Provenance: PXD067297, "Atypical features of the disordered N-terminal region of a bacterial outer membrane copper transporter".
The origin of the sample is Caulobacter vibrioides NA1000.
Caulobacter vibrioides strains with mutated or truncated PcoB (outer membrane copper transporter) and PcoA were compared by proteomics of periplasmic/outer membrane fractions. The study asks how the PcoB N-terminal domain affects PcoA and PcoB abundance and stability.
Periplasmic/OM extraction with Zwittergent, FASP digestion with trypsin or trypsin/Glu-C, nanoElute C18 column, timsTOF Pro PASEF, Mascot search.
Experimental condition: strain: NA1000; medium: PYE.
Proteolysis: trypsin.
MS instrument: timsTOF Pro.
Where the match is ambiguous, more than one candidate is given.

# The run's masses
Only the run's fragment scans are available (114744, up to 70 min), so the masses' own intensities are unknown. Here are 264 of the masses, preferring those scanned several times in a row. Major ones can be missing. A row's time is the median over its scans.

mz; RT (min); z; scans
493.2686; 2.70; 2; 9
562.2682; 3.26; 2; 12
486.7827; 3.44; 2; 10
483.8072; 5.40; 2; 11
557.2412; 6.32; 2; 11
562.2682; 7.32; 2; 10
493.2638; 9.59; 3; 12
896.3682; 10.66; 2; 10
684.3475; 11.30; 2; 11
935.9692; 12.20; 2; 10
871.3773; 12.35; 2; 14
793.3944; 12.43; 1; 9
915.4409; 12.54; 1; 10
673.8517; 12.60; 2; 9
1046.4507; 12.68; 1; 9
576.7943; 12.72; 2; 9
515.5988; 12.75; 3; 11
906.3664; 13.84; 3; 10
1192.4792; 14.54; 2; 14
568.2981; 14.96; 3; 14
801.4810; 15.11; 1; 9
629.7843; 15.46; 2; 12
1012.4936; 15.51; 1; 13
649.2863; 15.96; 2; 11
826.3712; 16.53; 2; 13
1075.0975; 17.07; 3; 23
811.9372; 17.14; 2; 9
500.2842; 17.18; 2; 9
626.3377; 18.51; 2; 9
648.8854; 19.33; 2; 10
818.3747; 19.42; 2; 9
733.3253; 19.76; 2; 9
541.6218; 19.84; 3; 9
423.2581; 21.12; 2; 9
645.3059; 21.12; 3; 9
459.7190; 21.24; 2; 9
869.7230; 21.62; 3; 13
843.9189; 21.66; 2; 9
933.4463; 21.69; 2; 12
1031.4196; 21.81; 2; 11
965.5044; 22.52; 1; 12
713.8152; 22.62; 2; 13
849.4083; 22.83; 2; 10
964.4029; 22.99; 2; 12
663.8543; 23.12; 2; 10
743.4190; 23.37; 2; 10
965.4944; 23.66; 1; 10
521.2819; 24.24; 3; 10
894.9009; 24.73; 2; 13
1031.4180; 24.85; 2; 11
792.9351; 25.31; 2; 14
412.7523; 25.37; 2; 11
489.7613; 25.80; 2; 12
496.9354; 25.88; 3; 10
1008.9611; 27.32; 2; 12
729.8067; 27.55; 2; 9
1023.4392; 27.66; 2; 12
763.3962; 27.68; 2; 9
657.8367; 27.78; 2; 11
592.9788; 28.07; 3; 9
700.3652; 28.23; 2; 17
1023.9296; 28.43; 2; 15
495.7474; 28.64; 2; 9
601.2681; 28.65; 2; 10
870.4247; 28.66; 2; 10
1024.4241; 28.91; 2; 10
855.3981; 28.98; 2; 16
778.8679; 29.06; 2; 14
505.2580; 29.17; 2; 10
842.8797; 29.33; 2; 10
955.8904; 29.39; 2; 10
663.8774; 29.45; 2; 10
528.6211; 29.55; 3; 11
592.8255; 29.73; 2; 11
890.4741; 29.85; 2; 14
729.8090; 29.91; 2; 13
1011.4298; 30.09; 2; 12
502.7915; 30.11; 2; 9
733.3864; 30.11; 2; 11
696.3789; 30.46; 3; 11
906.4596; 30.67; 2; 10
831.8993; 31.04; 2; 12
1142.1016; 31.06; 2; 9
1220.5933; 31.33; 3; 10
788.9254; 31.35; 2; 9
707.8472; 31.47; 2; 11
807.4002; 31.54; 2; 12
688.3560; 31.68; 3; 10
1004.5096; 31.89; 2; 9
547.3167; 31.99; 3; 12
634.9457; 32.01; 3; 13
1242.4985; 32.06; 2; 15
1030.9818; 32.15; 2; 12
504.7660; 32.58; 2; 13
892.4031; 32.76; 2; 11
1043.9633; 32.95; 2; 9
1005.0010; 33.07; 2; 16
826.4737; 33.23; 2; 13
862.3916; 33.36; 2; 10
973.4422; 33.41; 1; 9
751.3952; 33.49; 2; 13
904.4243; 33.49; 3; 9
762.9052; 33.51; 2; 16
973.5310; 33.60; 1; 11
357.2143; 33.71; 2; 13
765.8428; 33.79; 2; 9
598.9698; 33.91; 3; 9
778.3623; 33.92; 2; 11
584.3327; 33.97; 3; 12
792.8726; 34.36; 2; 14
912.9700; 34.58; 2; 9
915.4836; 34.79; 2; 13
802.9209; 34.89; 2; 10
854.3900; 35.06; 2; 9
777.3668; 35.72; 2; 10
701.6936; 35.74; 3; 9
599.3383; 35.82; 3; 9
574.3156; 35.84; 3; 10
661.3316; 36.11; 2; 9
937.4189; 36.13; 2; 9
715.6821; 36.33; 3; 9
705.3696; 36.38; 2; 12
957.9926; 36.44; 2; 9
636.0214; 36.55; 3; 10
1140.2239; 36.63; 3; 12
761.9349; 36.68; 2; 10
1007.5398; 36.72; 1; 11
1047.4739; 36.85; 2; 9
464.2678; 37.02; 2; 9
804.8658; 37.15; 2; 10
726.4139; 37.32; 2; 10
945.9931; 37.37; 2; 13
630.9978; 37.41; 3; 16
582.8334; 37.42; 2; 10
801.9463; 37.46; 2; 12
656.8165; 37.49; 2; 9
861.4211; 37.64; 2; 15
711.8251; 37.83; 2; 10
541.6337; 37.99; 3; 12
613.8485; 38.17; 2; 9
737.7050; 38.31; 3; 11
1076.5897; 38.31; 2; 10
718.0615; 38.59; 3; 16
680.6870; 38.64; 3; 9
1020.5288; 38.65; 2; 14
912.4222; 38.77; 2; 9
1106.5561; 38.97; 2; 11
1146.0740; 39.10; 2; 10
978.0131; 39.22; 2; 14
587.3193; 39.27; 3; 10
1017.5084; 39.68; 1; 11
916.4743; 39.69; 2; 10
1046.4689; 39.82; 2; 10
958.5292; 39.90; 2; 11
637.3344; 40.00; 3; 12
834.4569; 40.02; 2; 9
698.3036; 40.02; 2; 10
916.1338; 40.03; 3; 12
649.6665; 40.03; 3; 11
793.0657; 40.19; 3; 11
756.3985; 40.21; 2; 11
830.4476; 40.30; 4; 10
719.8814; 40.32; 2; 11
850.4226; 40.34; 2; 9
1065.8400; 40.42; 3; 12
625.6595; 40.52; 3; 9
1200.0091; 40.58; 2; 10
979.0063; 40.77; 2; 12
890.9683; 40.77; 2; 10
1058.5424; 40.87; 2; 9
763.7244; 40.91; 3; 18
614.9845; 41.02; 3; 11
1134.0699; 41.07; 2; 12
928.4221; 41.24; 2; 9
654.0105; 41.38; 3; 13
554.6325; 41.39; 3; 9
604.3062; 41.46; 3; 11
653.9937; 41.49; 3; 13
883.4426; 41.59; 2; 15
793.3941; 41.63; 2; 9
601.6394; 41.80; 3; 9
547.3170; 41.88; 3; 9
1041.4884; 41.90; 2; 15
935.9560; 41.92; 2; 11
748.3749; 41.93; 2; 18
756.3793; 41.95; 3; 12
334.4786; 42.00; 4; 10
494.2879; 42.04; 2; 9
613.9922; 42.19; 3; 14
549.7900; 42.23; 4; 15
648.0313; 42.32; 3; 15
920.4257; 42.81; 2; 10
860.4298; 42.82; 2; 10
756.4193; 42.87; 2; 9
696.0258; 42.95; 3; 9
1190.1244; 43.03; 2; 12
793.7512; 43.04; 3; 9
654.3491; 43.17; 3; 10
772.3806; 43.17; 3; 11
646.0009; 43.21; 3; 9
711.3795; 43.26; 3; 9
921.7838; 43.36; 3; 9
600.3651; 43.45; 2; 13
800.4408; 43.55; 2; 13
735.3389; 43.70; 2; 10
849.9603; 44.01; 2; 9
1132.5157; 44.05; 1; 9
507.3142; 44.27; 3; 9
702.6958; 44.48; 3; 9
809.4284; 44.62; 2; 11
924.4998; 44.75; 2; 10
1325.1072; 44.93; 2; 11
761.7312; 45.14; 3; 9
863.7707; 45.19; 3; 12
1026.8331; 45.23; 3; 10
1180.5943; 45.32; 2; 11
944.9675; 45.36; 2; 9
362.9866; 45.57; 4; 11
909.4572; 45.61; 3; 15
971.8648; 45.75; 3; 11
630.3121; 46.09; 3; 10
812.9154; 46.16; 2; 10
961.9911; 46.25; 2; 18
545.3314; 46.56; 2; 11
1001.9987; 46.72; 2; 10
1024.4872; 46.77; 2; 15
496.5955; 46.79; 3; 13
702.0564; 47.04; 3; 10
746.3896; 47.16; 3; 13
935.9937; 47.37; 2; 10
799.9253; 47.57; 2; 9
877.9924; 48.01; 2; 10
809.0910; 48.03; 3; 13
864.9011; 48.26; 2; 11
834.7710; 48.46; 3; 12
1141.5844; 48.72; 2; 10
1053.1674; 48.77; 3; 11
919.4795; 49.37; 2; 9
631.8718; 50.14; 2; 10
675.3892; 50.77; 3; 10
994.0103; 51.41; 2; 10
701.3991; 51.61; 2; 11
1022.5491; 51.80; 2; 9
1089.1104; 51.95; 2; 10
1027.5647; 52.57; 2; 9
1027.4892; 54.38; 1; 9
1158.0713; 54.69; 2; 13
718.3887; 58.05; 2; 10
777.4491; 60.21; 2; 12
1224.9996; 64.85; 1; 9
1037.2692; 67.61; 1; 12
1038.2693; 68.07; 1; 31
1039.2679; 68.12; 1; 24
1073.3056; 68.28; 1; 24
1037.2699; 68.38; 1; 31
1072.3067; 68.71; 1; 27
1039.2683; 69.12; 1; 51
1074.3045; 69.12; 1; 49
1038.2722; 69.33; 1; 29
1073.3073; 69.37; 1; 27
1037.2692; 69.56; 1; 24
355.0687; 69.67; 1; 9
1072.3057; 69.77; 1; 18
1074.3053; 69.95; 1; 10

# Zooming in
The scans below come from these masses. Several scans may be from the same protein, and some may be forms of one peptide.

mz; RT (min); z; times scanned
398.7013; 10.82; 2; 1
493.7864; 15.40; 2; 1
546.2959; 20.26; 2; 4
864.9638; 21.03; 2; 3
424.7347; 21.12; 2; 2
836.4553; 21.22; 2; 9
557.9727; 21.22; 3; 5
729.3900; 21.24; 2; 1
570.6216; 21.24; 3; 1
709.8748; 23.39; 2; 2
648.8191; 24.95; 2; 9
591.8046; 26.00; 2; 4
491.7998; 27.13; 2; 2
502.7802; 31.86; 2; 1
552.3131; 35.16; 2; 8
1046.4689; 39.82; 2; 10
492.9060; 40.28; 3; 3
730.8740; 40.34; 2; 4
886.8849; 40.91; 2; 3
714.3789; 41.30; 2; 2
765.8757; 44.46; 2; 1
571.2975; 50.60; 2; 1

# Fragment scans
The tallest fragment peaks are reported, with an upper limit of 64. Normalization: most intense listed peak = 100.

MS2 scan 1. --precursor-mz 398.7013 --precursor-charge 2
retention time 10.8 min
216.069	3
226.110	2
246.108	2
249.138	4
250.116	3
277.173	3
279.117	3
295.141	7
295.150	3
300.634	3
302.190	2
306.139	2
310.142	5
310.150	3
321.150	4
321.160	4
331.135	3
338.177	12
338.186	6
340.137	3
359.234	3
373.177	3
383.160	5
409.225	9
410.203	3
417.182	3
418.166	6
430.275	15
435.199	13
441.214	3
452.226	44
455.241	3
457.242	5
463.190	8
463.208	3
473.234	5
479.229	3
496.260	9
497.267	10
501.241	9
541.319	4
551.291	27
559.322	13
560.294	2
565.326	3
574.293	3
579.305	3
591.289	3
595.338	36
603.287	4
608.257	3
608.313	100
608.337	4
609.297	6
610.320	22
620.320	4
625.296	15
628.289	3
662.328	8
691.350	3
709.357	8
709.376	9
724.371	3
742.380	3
Interpreted peaks:
338.186 y2 +YR
452.226 y3 +N
551.291 y4 +V
608.313 y5 +G
709.357 y6 +T
246.108 b3 +STG
321.160 y2-NH3
435.199 y3-NH3
591.289 y5-NH3
691.350 y6-H2O
441.214 b5-H2O
Peptide call: STGVNYR, very high

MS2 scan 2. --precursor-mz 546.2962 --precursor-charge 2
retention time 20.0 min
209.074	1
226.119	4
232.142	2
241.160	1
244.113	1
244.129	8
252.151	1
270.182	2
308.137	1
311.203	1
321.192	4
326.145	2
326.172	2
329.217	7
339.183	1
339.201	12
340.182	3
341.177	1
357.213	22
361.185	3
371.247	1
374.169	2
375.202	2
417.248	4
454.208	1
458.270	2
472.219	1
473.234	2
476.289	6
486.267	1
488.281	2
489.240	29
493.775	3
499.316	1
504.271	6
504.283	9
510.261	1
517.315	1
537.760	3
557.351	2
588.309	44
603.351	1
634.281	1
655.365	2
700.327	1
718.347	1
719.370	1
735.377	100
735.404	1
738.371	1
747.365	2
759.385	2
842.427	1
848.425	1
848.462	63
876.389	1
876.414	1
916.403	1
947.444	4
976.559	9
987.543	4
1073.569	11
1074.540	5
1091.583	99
Interpreted peaks:
232.142 y2 +GR
361.185 y3 +E
489.240 y4 +Q
588.309 y5 +V
735.377 y6 +F
848.462 y7 +L
976.559 y8 +K
244.129 b2 +DK
357.213 b3 +L
504.283 b4 +F
603.351 b5 +V
472.219 y4-NH3
718.347 y6-NH3
226.119 b2-H2O
339.201 b3-H2O
340.182 b3-NH3
486.267 b4-H2O
329.217 a3
476.289 a4
1091.583 prec
375.202 FVQ internal
Peptide call: DKLFVQEGR, very high

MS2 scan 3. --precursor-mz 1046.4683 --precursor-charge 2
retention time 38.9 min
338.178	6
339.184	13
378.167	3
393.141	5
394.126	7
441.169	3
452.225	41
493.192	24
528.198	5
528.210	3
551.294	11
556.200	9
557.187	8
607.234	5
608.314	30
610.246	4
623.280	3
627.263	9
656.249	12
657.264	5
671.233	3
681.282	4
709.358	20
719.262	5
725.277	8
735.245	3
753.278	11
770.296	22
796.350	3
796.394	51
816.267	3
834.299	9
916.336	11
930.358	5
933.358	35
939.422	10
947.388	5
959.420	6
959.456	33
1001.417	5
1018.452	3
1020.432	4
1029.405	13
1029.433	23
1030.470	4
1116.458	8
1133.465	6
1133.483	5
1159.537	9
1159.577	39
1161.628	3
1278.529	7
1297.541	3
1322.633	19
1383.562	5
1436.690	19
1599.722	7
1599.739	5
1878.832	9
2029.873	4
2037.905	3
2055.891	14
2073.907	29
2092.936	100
Compared with scan 1, the neutral mass is about 1295.53 Da heavier. The peaks in common include scan 1's y2, y3, y4, y5 and y6.
Interpreted peaks:
338.178 y2 +YR
452.225 y3 +N
551.294 y4 +V
608.314 y5 +G
709.358 y6 +T
796.394 y7 +S
959.456 y8 +Y
1159.577 y10 +LS
1322.633 y11 +Y
1436.690 y12 +N
1599.739 y13 +Y
939.422 y15²⁺ +YD
378.167 b3 +VDY
493.192 b4 +D
656.249 b5 +Y
770.296 b6 +N
933.358 b7 +Y
1133.483 b9 +LS
1383.562 b11 +YS
753.278 b6-NH3
916.336 b7-NH3
1029.433 b8-NH3
1116.458 b9-NH3
1278.529 b10-H2O
393.141 DYN internal
394.126 DYD internal
556.200 YDYN internal
557.187 DYDY internal
Peptide call: VDYDYNYLSYSTGVNYR, very high

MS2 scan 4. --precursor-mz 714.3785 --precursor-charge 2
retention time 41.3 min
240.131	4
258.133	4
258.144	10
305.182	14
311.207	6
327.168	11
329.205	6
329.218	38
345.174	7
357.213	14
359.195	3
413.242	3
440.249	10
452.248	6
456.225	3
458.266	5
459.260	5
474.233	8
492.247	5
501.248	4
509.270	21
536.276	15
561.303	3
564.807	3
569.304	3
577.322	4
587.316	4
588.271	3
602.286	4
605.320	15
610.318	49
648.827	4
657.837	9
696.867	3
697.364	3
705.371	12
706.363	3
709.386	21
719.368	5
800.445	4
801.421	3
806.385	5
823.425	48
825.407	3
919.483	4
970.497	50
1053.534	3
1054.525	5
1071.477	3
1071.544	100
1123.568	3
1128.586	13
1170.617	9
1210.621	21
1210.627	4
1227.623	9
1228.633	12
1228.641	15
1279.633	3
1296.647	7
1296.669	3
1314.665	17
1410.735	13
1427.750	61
Interpreted peaks:
305.182 y3 +SAK
452.248 y4 +F
509.270 y5 +G
610.318 y6 +T
709.386 y7 +V
823.425 y8 +N
970.497 y9 +F
1071.544 y10 +T
536.276 y10²⁺
1170.617 y11 +V
1227.623 y12 +G
1314.665 y13 +S
657.837 y13²⁺
258.144 b3 +ISG
357.213 b4 +V
458.266 b5 +T
605.320 b6 +F
719.368 b7 +N
919.483 b9 +VT
1123.568 b11 +GF
1210.621 b12 +S
492.247 y5-NH3
1053.534 y10-H2O
1054.525 y10-NH3
1296.669 y13-H2O
648.827 y13-H2O²⁺
240.131 b3-H2O
440.249 b5-H2O
587.316 b6-H2O
801.421 b8-NH3
329.218 a4
705.371 prec-H2O²⁺
1427.750 prec
345.174 SGVT internal
1228.633 y12+i
Peptide call: ISGVTFNVTGFSAK, very high

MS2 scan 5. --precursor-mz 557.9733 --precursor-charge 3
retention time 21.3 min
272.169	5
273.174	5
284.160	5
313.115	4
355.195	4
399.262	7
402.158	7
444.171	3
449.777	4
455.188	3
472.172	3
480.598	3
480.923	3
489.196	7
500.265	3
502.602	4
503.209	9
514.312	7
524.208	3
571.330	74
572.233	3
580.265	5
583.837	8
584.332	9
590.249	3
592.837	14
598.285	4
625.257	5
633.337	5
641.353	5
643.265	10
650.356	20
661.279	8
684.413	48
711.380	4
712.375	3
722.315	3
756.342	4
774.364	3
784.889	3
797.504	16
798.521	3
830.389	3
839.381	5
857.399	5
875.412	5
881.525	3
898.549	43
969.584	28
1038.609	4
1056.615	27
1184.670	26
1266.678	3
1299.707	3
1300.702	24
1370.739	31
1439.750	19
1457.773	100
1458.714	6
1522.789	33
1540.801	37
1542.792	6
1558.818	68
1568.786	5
Interpreted peaks:
272.169 y2 +PR
514.312 y4 +NK
571.330 y5 +G
684.413 y6 +I
797.504 y7 +L
898.549 y8 +T
449.777 y8²⁺
969.584 y9 +A
1056.615 y10 +S
1184.670 y11 +Q
592.837 y11²⁺
1299.707 y12 +D
650.356 y12²⁺
1370.739 y13 +A
1457.773 y14 +S
1558.818 y15 +T
774.364 b8
875.412 b9 +T
881.525 y8-NH3
1038.609 y10-H2O
583.837 y11-H2O²⁺
584.332 y11-NH3²⁺
641.353 y12-H2O²⁺
1439.750 y14-H2O
1540.801 y15-H2O
284.160 b3-H2O
355.195 b4-H2O
598.285 b6-H2O
857.399 b9-H2O
399.262 ATLI internal
Peptide call: ITSADQSATLIGNKPR, very high

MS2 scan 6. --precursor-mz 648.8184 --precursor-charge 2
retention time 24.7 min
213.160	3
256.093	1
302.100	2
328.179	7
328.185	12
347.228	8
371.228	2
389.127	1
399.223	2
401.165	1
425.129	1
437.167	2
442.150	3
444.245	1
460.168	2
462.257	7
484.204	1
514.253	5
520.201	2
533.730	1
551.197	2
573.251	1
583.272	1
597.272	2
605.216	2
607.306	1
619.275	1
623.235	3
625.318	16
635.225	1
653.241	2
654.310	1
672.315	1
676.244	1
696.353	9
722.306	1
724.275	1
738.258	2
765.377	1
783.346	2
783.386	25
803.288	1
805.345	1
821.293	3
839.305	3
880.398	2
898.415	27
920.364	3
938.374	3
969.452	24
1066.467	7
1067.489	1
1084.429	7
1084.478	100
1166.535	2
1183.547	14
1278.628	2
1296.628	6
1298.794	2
Interpreted peaks:
347.228 y3 +TVK
462.257 y4 +D
625.318 y5 +Y
696.353 y6 +A
783.386 y7 +S
898.415 y8 +D
969.452 y9 +A
1084.478 y10 +D
1183.547 y11 +V
213.160 b2 +LV
328.185 b3 +D
399.223 b4 +A
514.253 b5 +D
672.315 b7 +SA
444.245 y4-H2O
607.306 y5-H2O
765.377 y7-H2O
880.398 y8-H2O
1066.467 y10-H2O
583.272 b6-H2O
654.310 b7-H2O
371.228 a4
1296.628 prec
302.100 DAD internal
389.127 DADS internal
401.165 VDAD internal
437.167 DSAY internal
Peptide call: LVDADSAYDTVK, very high

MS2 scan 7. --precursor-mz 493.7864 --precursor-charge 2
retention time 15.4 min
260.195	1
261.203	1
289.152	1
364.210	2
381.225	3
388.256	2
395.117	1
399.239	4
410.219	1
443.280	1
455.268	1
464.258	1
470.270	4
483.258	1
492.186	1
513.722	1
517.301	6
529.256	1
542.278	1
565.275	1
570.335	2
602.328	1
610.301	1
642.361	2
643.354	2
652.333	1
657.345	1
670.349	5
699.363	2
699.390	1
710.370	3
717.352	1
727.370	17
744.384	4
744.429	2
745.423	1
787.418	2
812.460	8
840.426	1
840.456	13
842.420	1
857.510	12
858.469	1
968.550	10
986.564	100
Interpreted peaks:
260.195 y2 +LK
388.256 y4 +AG
517.301 y5 +E
744.429 y7 +RA
857.510 y8 +L
399.239 b3 +ELR
470.270 b4 +A
670.349 b6 +EA
727.370 b7 +G
840.456 b8 +L
570.335 y6-H2O
364.210 y7-NH3²⁺
381.225 b3-H2O
652.333 b6-H2O
812.460 a8
986.564 prec
Peptide call: ELRAEAGLK, very high

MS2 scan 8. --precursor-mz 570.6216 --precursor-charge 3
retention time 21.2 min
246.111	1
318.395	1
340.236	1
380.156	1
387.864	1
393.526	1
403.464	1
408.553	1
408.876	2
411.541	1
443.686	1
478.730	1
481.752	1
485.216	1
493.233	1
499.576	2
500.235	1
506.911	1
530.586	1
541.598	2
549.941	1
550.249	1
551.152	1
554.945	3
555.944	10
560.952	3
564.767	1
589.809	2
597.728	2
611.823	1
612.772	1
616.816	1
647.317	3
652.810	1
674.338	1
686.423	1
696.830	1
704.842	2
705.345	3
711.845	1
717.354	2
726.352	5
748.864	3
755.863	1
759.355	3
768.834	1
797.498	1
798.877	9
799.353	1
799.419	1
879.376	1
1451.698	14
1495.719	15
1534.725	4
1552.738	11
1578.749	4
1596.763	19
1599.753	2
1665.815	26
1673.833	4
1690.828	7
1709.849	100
Interpreted peaks:
797.498 y7
704.842 y13²⁺
1495.719 y14 +S
1596.763 y15 +T
798.877 y15²⁺
1578.749 y15-H2O
759.355 b15-H2O²⁺
1709.849 prec
Peptide call: ITSADQSATLIGNKPR plus a calcium ion in place of two protons (+37.947 Da), site not determined, very low

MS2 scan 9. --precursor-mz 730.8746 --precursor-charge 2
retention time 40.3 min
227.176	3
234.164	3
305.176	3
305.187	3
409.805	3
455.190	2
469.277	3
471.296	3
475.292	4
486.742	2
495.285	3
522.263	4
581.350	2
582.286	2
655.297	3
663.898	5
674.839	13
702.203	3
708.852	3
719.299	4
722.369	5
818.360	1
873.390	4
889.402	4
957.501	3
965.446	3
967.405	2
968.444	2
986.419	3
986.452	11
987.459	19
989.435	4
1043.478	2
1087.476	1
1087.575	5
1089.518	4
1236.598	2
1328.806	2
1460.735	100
Interpreted peaks:
305.187 y3 +TGK
582.286 y5 +YN
719.299 y6 +D[+21.9819]
818.360 y7 +V
889.402 y8 +A
986.452 y9 +P
227.176 b2 +LL
475.292 b4 +FT
968.444 y9-H2O
722.369 prec-NH3²⁺
1460.735 prec
Peptide call: LLFTPAVDYNTGK with a sodium ion in place of a proton (+21.982 Da); the site is not settled, high

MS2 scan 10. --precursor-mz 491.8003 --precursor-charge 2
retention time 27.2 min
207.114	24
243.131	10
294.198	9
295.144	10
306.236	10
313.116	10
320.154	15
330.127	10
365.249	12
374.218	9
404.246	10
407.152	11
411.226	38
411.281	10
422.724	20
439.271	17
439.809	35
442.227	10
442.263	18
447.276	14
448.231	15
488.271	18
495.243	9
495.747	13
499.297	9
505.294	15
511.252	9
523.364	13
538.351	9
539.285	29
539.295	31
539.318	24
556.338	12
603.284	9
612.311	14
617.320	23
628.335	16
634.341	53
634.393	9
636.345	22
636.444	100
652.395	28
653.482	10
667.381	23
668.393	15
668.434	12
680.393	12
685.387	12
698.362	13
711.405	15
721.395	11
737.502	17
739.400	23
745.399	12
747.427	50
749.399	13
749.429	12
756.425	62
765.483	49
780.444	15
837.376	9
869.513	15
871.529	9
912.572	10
Interpreted peaks:
628.335 y6
756.425 y7 +K
869.513 y8 +L
523.364 b5
636.444 b6 +L
765.483 b7 +E
447.276 b8²⁺ +Q
330.127 y3-NH3
442.227 y4-H2O
739.400 y7-NH3
411.226 PALE internal
539.285 PALEQ internal
Peptide call: LLKPALEQA, very high

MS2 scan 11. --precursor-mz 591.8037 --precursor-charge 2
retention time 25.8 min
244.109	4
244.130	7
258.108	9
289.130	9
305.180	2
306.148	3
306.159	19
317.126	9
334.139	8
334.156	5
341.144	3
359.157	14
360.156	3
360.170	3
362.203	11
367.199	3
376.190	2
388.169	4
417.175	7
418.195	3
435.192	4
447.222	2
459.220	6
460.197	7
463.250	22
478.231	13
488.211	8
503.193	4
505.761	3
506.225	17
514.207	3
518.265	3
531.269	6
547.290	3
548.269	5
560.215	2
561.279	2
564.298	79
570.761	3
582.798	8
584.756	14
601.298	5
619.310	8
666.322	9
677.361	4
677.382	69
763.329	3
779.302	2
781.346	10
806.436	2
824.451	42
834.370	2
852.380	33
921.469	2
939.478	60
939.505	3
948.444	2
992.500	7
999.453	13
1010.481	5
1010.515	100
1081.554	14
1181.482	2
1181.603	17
Interpreted peaks:
305.180 y3 +SAK
362.203 y4 +G
463.250 y5 +T
564.298 y6 +T
677.382 y7 +I
824.451 y8 +F
939.478 y9 +D
1010.515 y10 +A
505.761 y10²⁺
1081.554 y11 +A
244.130 b3 +TAA
359.157 b4 +D
506.225 b5 +F
619.310 b6 +I
806.436 y8-H2O
921.469 y9-H2O
992.500 y10-H2O
341.144 b4-H2O
488.211 b5-H2O
601.298 b6-H2O
478.231 a5
582.798 prec-H2O²⁺
258.108 AAD internal
334.139 ADF internal
447.222 ADFI internal
Peptide call: TAADFITTGSAK, very high

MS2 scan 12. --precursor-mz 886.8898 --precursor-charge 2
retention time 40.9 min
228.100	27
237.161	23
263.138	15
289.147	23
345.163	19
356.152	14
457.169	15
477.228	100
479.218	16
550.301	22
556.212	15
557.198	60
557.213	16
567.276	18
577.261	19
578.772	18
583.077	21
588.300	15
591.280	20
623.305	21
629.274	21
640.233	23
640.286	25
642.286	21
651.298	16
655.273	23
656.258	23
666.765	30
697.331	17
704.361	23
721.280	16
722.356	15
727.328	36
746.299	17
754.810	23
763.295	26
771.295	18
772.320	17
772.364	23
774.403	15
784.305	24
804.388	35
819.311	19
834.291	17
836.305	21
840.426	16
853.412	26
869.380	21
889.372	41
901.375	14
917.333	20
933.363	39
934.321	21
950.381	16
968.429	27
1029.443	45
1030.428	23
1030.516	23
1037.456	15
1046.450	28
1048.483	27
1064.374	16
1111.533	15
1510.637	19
Compared with scan 3, this peptide measures about 319.16 Da lighter. Shared peaks include scan 3's b5 and b7. Moved by the same mass: that scan's y7 to 477.228 (y5 here), y8 to 640.286 (y6 here), y10 to 840.426 (y8 here).
Interpreted peaks:
289.147 y3 +GVN
477.228 y5 +ST
640.286 y6 +Y
727.328 y7 +S
840.426 y8 +L
656.258 b5
933.363 b7 +NY
1046.450 b8 +L
Peptide call: VDYDYNYLSYSTGVN, moderate

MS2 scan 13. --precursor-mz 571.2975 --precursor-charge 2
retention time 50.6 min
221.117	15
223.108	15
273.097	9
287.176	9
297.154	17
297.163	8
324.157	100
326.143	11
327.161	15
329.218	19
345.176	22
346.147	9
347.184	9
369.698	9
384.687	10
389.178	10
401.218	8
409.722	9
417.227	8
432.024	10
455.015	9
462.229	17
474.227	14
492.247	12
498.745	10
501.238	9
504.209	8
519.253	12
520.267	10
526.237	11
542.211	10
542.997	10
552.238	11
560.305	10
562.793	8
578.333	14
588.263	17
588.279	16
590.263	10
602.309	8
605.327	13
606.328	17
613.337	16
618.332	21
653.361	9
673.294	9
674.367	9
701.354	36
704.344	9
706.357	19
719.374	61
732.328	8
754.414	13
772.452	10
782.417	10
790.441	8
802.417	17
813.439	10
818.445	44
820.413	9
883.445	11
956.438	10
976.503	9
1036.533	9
Compared with scan 4, the neutral mass is about 286.16 Da lighter. Recurring here: scan 4's b6 and b7. Shifted by that mass: that scan's y5 to 223.108 (y2 here), y6 to 324.157 (y3 here).
Interpreted peaks:
223.108 y2 +GF
324.157 y3 +T
605.327 b6
719.374 b7 +N
818.445 b8 +V
519.253 y5-H2O
345.176 SGVT internal
Peptide call: ISGVTFNVTGF, very high

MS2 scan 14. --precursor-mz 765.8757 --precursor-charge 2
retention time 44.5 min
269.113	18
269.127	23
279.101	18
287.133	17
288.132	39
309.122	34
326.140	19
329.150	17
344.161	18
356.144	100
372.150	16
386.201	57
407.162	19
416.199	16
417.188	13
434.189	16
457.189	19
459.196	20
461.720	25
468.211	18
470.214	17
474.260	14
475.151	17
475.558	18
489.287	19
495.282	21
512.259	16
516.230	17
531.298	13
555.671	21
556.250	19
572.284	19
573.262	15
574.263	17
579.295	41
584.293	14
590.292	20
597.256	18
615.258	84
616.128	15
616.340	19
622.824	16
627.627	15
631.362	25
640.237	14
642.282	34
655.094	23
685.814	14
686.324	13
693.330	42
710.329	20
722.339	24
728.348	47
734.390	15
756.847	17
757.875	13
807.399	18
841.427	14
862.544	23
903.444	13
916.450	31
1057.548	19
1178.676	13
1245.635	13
Interpreted peaks:
269.113 y2 +SY
356.144 y3 +S
457.189 y4 +T
615.258 y6 +GT
728.348 y7 +I
287.133 b3 +NAT
386.201 b4 +V
590.292 b6 +GF
597.256 y6-H2O
710.329 y7-H2O
269.127 b3-H2O
572.284 b6-H2O
573.262 b6-NH3
686.324 b7-H2O
Peptide call: NATVGFNVIGTTSSY, very high

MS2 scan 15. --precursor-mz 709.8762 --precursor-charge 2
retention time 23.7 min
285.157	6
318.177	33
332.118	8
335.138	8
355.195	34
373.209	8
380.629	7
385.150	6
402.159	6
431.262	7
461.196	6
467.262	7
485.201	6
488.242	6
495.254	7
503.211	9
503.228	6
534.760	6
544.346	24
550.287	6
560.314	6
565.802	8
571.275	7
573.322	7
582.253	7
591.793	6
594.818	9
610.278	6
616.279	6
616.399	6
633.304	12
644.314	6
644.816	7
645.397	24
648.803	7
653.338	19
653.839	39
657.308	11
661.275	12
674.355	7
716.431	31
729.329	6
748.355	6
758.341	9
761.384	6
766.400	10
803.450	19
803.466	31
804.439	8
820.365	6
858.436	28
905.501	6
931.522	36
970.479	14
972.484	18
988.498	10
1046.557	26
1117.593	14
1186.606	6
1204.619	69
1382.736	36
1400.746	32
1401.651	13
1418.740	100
Relative to scan 5, the neutral mass is about 253.16 Da lighter. Shifted by that mass: that scan's y5 to 318.177 (y3 here), y6 to 431.262 (y4 here), y7 to 544.346 (y5 here), y8 to 645.397 (y6 here), y9 to 716.431 (y7 here).
Interpreted peaks:
318.177 y3 +GNK
431.262 y4 +I
544.346 y5 +L
645.397 y6 +T
716.431 y7 +A
803.466 y8 +S
931.522 y9 +Q
1046.557 y10 +D
1117.593 y11 +A
1204.619 y12 +S
653.338 y13²⁺ +T
373.209 b4
488.242 b5 +D
988.498 b10
550.287 y11-H2O²⁺
1186.606 y12-H2O
644.816 y13-NH3²⁺
355.195 b4-H2O
970.479 b10-H2O
285.157 IGN internal
Peptide call: ITSADQSATLIGNK, very high

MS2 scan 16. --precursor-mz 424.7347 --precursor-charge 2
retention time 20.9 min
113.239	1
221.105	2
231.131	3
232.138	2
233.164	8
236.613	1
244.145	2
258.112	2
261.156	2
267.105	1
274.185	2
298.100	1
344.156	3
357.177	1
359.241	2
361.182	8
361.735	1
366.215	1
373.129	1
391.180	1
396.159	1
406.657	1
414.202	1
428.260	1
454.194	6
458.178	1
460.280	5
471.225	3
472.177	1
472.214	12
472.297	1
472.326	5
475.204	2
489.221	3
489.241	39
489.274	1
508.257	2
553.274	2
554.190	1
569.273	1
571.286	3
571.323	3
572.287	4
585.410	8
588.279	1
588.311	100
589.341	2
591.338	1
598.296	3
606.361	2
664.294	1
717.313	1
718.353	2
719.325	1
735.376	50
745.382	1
Against scan 2, this peptide measures about 243.12 Da lighter. Shared peaks include scan 2's y2, y3, y4, y5 and y6. Moved by the same mass: scan 2's b4 to 261.156 (b2 here).
Interpreted peaks:
232.138 y2 +GR
361.182 y3 +E
489.241 y4 +Q
588.311 y5 +V
735.376 y6 +F
261.156 b2 +LF
344.156 y3-NH3
471.225 y4-H2O
472.214 y4-NH3
236.613 y4-NH3²⁺
571.286 y5-NH3
718.353 y6-NH3
233.164 a2
357.177 VQE internal
Peptide call: LFVQEGR, very high

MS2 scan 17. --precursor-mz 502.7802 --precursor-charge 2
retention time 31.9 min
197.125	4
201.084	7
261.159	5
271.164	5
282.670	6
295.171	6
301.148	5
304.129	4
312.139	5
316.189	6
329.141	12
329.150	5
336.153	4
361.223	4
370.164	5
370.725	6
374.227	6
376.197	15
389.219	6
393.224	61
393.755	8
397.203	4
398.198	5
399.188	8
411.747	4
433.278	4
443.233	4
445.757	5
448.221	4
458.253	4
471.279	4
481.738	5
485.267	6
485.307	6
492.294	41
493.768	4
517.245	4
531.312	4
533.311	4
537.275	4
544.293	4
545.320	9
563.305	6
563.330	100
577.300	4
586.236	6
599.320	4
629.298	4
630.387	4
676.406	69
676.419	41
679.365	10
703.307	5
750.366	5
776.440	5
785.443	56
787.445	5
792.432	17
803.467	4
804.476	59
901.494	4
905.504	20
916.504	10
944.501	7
Interpreted peaks:
393.224 y3 +FAR
492.294 y4 +V
563.330 y5 +A
676.419 y6 +L
804.476 y7 +Q
201.084 b2 +AE
329.141 b3 +Q
376.197 y3-NH3
787.445 y7-NH3
916.504 y8-NH3
458.253 y8-H2O²⁺
301.148 a3
493.768 prec-H2O²⁺
389.219 AVFA internal
Peptide call: AEQLAVFAR, very high

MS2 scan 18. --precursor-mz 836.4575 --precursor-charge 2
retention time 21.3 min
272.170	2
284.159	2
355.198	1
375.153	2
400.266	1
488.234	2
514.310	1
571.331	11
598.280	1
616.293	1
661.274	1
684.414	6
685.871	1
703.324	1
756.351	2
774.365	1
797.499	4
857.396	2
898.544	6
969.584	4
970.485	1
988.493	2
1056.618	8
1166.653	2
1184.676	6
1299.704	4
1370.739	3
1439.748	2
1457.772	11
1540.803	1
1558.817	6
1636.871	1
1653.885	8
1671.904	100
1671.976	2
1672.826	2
Same neutral mass as scan 5, in a different charge state and at about the same time. Shared peaks include scan 5's y8, y9, y10, y11, y12, y13, y14 and y15.
Interpreted peaks:
272.170 y2 +PR
400.266 y3 +K
514.310 y4 +N
571.331 y5 +G
684.414 y6 +I
797.499 y7 +L
898.544 y8 +T
969.584 y9 +A
1056.618 y10 +S
1184.676 y11 +Q
1299.704 y12 +D
1370.739 y13 +A
685.871 y13²⁺
1457.772 y14 +S
1558.817 y15 +T
488.234 b5
616.293 b6 +Q
703.324 b7 +S
774.365 b8 +A
988.493 b10 +TL
1166.653 y11-H2O
1439.748 y14-H2O
1540.803 y15-H2O
284.159 b3-H2O
355.198 b4-H2O
598.280 b6-H2O
756.351 b8-H2O
857.396 b9-H2O
970.485 b10-H2O
1671.904 prec
375.153 TSAD internal
Peptide call: ITSADQSATLIGNKPR, very high

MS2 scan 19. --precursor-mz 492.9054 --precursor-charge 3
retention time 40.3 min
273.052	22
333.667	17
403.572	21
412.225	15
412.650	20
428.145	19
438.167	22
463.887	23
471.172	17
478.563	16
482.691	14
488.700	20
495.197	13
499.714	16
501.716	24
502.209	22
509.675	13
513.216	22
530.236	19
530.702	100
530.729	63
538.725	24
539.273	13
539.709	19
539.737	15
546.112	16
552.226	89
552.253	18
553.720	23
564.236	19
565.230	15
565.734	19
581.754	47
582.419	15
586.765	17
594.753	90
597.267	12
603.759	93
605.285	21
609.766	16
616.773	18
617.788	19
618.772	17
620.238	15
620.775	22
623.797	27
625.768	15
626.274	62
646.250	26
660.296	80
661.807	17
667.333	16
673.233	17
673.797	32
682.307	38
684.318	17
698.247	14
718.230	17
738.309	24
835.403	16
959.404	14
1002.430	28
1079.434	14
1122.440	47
Interpreted peaks: none made
Peptide call: no peptide assigned

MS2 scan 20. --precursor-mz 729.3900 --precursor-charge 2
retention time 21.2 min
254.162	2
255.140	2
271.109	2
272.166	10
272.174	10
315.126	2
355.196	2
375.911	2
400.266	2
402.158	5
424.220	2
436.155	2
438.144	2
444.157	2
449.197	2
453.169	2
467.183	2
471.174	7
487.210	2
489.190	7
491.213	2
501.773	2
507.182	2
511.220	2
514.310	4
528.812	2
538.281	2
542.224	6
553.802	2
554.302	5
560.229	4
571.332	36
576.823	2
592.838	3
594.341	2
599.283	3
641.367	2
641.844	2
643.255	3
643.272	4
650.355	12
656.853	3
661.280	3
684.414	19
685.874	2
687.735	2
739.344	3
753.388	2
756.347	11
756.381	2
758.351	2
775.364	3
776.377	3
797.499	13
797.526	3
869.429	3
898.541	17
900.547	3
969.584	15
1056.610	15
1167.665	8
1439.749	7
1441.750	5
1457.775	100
Against scan 5, the neutral mass is about 214.13 Da lighter. Shared peaks include that scan's y5, y6, y7, y8, y9, y10, y11²⁺ and y12²⁺. Shifted by that mass: that scan's b8 to 560.229 (b6 here), b9 to 661.280 (b7 here).
Interpreted peaks:
272.174 y2 +PR
400.266 y3 +K
514.310 y4 +N
571.332 y5 +G
684.414 y6 +I
797.499 y7 +L
898.541 y8 +T
969.584 y9 +A
1056.610 y10 +S
528.812 y10²⁺
592.838 y11²⁺ +Q
650.355 y12²⁺ +D
685.874 y13²⁺ +A
402.158 b4
489.190 b5 +S
560.229 b6 +A
661.280 b7 +T
254.162 y2-H2O
554.302 y5-NH3
641.844 y12-NH3²⁺
542.224 b6-H2O
643.272 b7-H2O
756.347 b8-H2O
869.429 b9-H2O
1457.775 prec
Peptide call: SADQSATLIGNKPR, very high

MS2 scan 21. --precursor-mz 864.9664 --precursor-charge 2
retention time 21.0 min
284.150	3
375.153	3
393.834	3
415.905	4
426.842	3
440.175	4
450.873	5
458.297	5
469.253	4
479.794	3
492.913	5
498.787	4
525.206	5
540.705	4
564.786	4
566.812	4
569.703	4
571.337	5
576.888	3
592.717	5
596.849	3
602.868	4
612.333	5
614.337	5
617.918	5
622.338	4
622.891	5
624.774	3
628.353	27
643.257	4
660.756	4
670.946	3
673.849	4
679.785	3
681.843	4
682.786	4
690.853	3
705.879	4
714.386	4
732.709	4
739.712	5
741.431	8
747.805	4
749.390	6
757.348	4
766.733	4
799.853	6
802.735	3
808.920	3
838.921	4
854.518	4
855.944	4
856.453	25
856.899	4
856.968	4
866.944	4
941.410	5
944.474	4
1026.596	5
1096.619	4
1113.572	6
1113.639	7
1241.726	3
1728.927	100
Interpreted peaks:
571.337 y4
628.353 y5 +G
741.431 y6 +I
854.518 y7 +L
1026.596 y9 +AT
1113.639 y10 +S
714.386 y13²⁺ +ADQ
1096.619 y10-NH3
705.879 y13-NH3²⁺
749.390 y14-NH3²⁺
757.348 b8-NH3
855.944 prec-H2O²⁺
856.453 prec-NH3²⁺
1728.927 prec
375.153 TSAD internal
Peptide call: ITSADQSATLIGNK[+57.0215]PR, very low

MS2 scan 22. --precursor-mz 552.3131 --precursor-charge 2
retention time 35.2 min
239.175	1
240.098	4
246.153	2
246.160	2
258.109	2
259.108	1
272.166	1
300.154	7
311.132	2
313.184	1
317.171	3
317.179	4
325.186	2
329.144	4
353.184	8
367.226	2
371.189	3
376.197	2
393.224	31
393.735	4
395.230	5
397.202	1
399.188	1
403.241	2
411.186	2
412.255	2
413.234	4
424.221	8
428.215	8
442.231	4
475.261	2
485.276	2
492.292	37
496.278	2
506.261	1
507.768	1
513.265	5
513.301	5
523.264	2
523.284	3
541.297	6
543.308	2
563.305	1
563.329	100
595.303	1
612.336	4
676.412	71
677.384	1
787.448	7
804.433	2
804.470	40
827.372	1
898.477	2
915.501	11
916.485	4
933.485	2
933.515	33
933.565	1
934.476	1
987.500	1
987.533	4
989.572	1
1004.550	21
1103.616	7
Relative to scan 17, this peptide measures about 99.07 Da heavier. Shared peaks include scan 17's y3, y4, y5, y6 and y7. Shifted by that mass: scan 17's b2 to 300.154 (b3 here), b3 to 428.215 (b4 here).
Interpreted peaks:
246.153 y2 +AR
393.224 y3 +F
492.292 y4 +V
563.329 y5 +A
676.412 y6 +L
804.470 y7 +Q
933.515 y8 +E
1004.550 y9 +A
300.154 b3 +VAE
428.215 b4 +Q
541.297 b5 +L
612.336 b6 +A
376.197 y3-NH3
475.261 y4-NH3
787.448 y7-NH3
915.501 y8-H2O
916.485 y8-NH3
411.186 b4-NH3
523.284 b5-H2O
595.303 b6-NH3
513.301 a5
543.308 prec-H2O²⁺
1103.616 prec
240.098 EQ-H2O internal
258.109 EQ internal
311.132 AEQ-H2O internal
313.184 QLA internal
329.144 AEQ internal
353.184 EQL-H2O internal
371.189 EQL internal
412.255 QLAV internal
442.231 AEQL internal
Peptide call: VAEQLAVFAR, very high

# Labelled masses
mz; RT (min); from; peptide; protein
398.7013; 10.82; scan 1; STGVNYR; TonB-dependent receptor (A0A0H3CB68)
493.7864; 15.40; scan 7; ELRAEAGLK; Conserved hypothetical membrane protein (A0A0H3CCG6)
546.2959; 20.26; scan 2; DKLFVQEGR; 3-oxoacyl-(Acyl-carrier-protein) synthase III (A0A0H3C9K7)
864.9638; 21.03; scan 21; ITSADQSATLIGNK[+57.0215]PR (only a guess); TonB-dependent receptor (A0A0H3CB68), if the peptide is right
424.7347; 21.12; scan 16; LFVQEGR; 3-oxoacyl-(Acyl-carrier-protein) synthase III (A0A0H3C9K7)
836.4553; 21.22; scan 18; ITSADQSATLIGNKPR; TonB-dependent receptor (A0A0H3CB68)
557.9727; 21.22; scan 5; ITSADQSATLIGNKPR; TonB-dependent receptor (A0A0H3CB68)
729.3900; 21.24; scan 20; SADQSATLIGNKPR; TonB-dependent receptor (A0A0H3CB68)
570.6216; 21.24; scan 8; ITSADQSATLIGNKPR with a calcium ion in place of two protons (+37.947 Da) (unlocalised) (only a guess); TonB-dependent receptor (A0A0H3CB68), if the peptide is right
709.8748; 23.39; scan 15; ITSADQSATLIGNK; TonB-dependent receptor (A0A0H3CB68)
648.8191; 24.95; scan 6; LVDADSAYDTVK; TonB-dependent receptor (A0A0H3CB68)
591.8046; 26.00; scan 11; TAADFITTGSAK; 3-oxoacyl-(Acyl-carrier-protein) synthase III (A0A0H3C9K7)
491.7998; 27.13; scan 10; LLKPALEQA; Conserved hypothetical membrane protein (A0A0H3CCG6)
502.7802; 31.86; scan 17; AEQLAVFAR; TonB-dependent receptor (A0A0H3CB68)
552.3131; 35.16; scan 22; VAEQLAVFAR; TonB-dependent receptor (A0A0H3CB68)
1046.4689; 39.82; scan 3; VDYDYNYLSYSTGVNYR; TonB-dependent receptor (A0A0H3CB68)
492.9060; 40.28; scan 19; not assigned; -
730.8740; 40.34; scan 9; LLFTPAVDYNTGK with a sodium ion in place of a proton (+21.982 Da); the site is not settled; TonB-dependent receptor (A0A0H3CB68)
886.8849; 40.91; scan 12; VDYDYNYLSYSTGVN (uncertain); TonB-dependent receptor (A0A0H3CB68), if the peptide is right
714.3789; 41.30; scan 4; ISGVTFNVTGFSAK; TonB-dependent receptor (A0A0H3CB68)
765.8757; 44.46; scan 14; NATVGFNVIGTTSSY; TonB-dependent receptor (A0A0H3CB68)
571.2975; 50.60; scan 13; ISGVTFNVTGF; TonB-dependent receptor (A0A0H3CB68)

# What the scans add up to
- Scans 1, 3, 4, 5, 6, 9, 13, 14, 15, 17, 18, 20 and 22: 12 peptides of TonB-dependent receptor (CCNA_03248, A0A0H3CB68). These scans cover residues 578-604, 616-640, 650-663, 717-732 and 749-763 of its 837 residues. Scans 8, 12 and 21 may belong here too.
- Scans 2, 11 and 16: 3 peptides of 3-oxoacyl-(Acyl-carrier-protein) synthase III (CCNA_01509, A0A0H3C9K7). These scans cover residues 165-176 and 254-262 of its 371 residues.
- Scans 7 and 10: 2 peptides of Conserved hypothetical membrane protein (CCNA_03520, A0A0H3CCG6). These scans cover residues 59-67 and 179-187 of its 187 residues.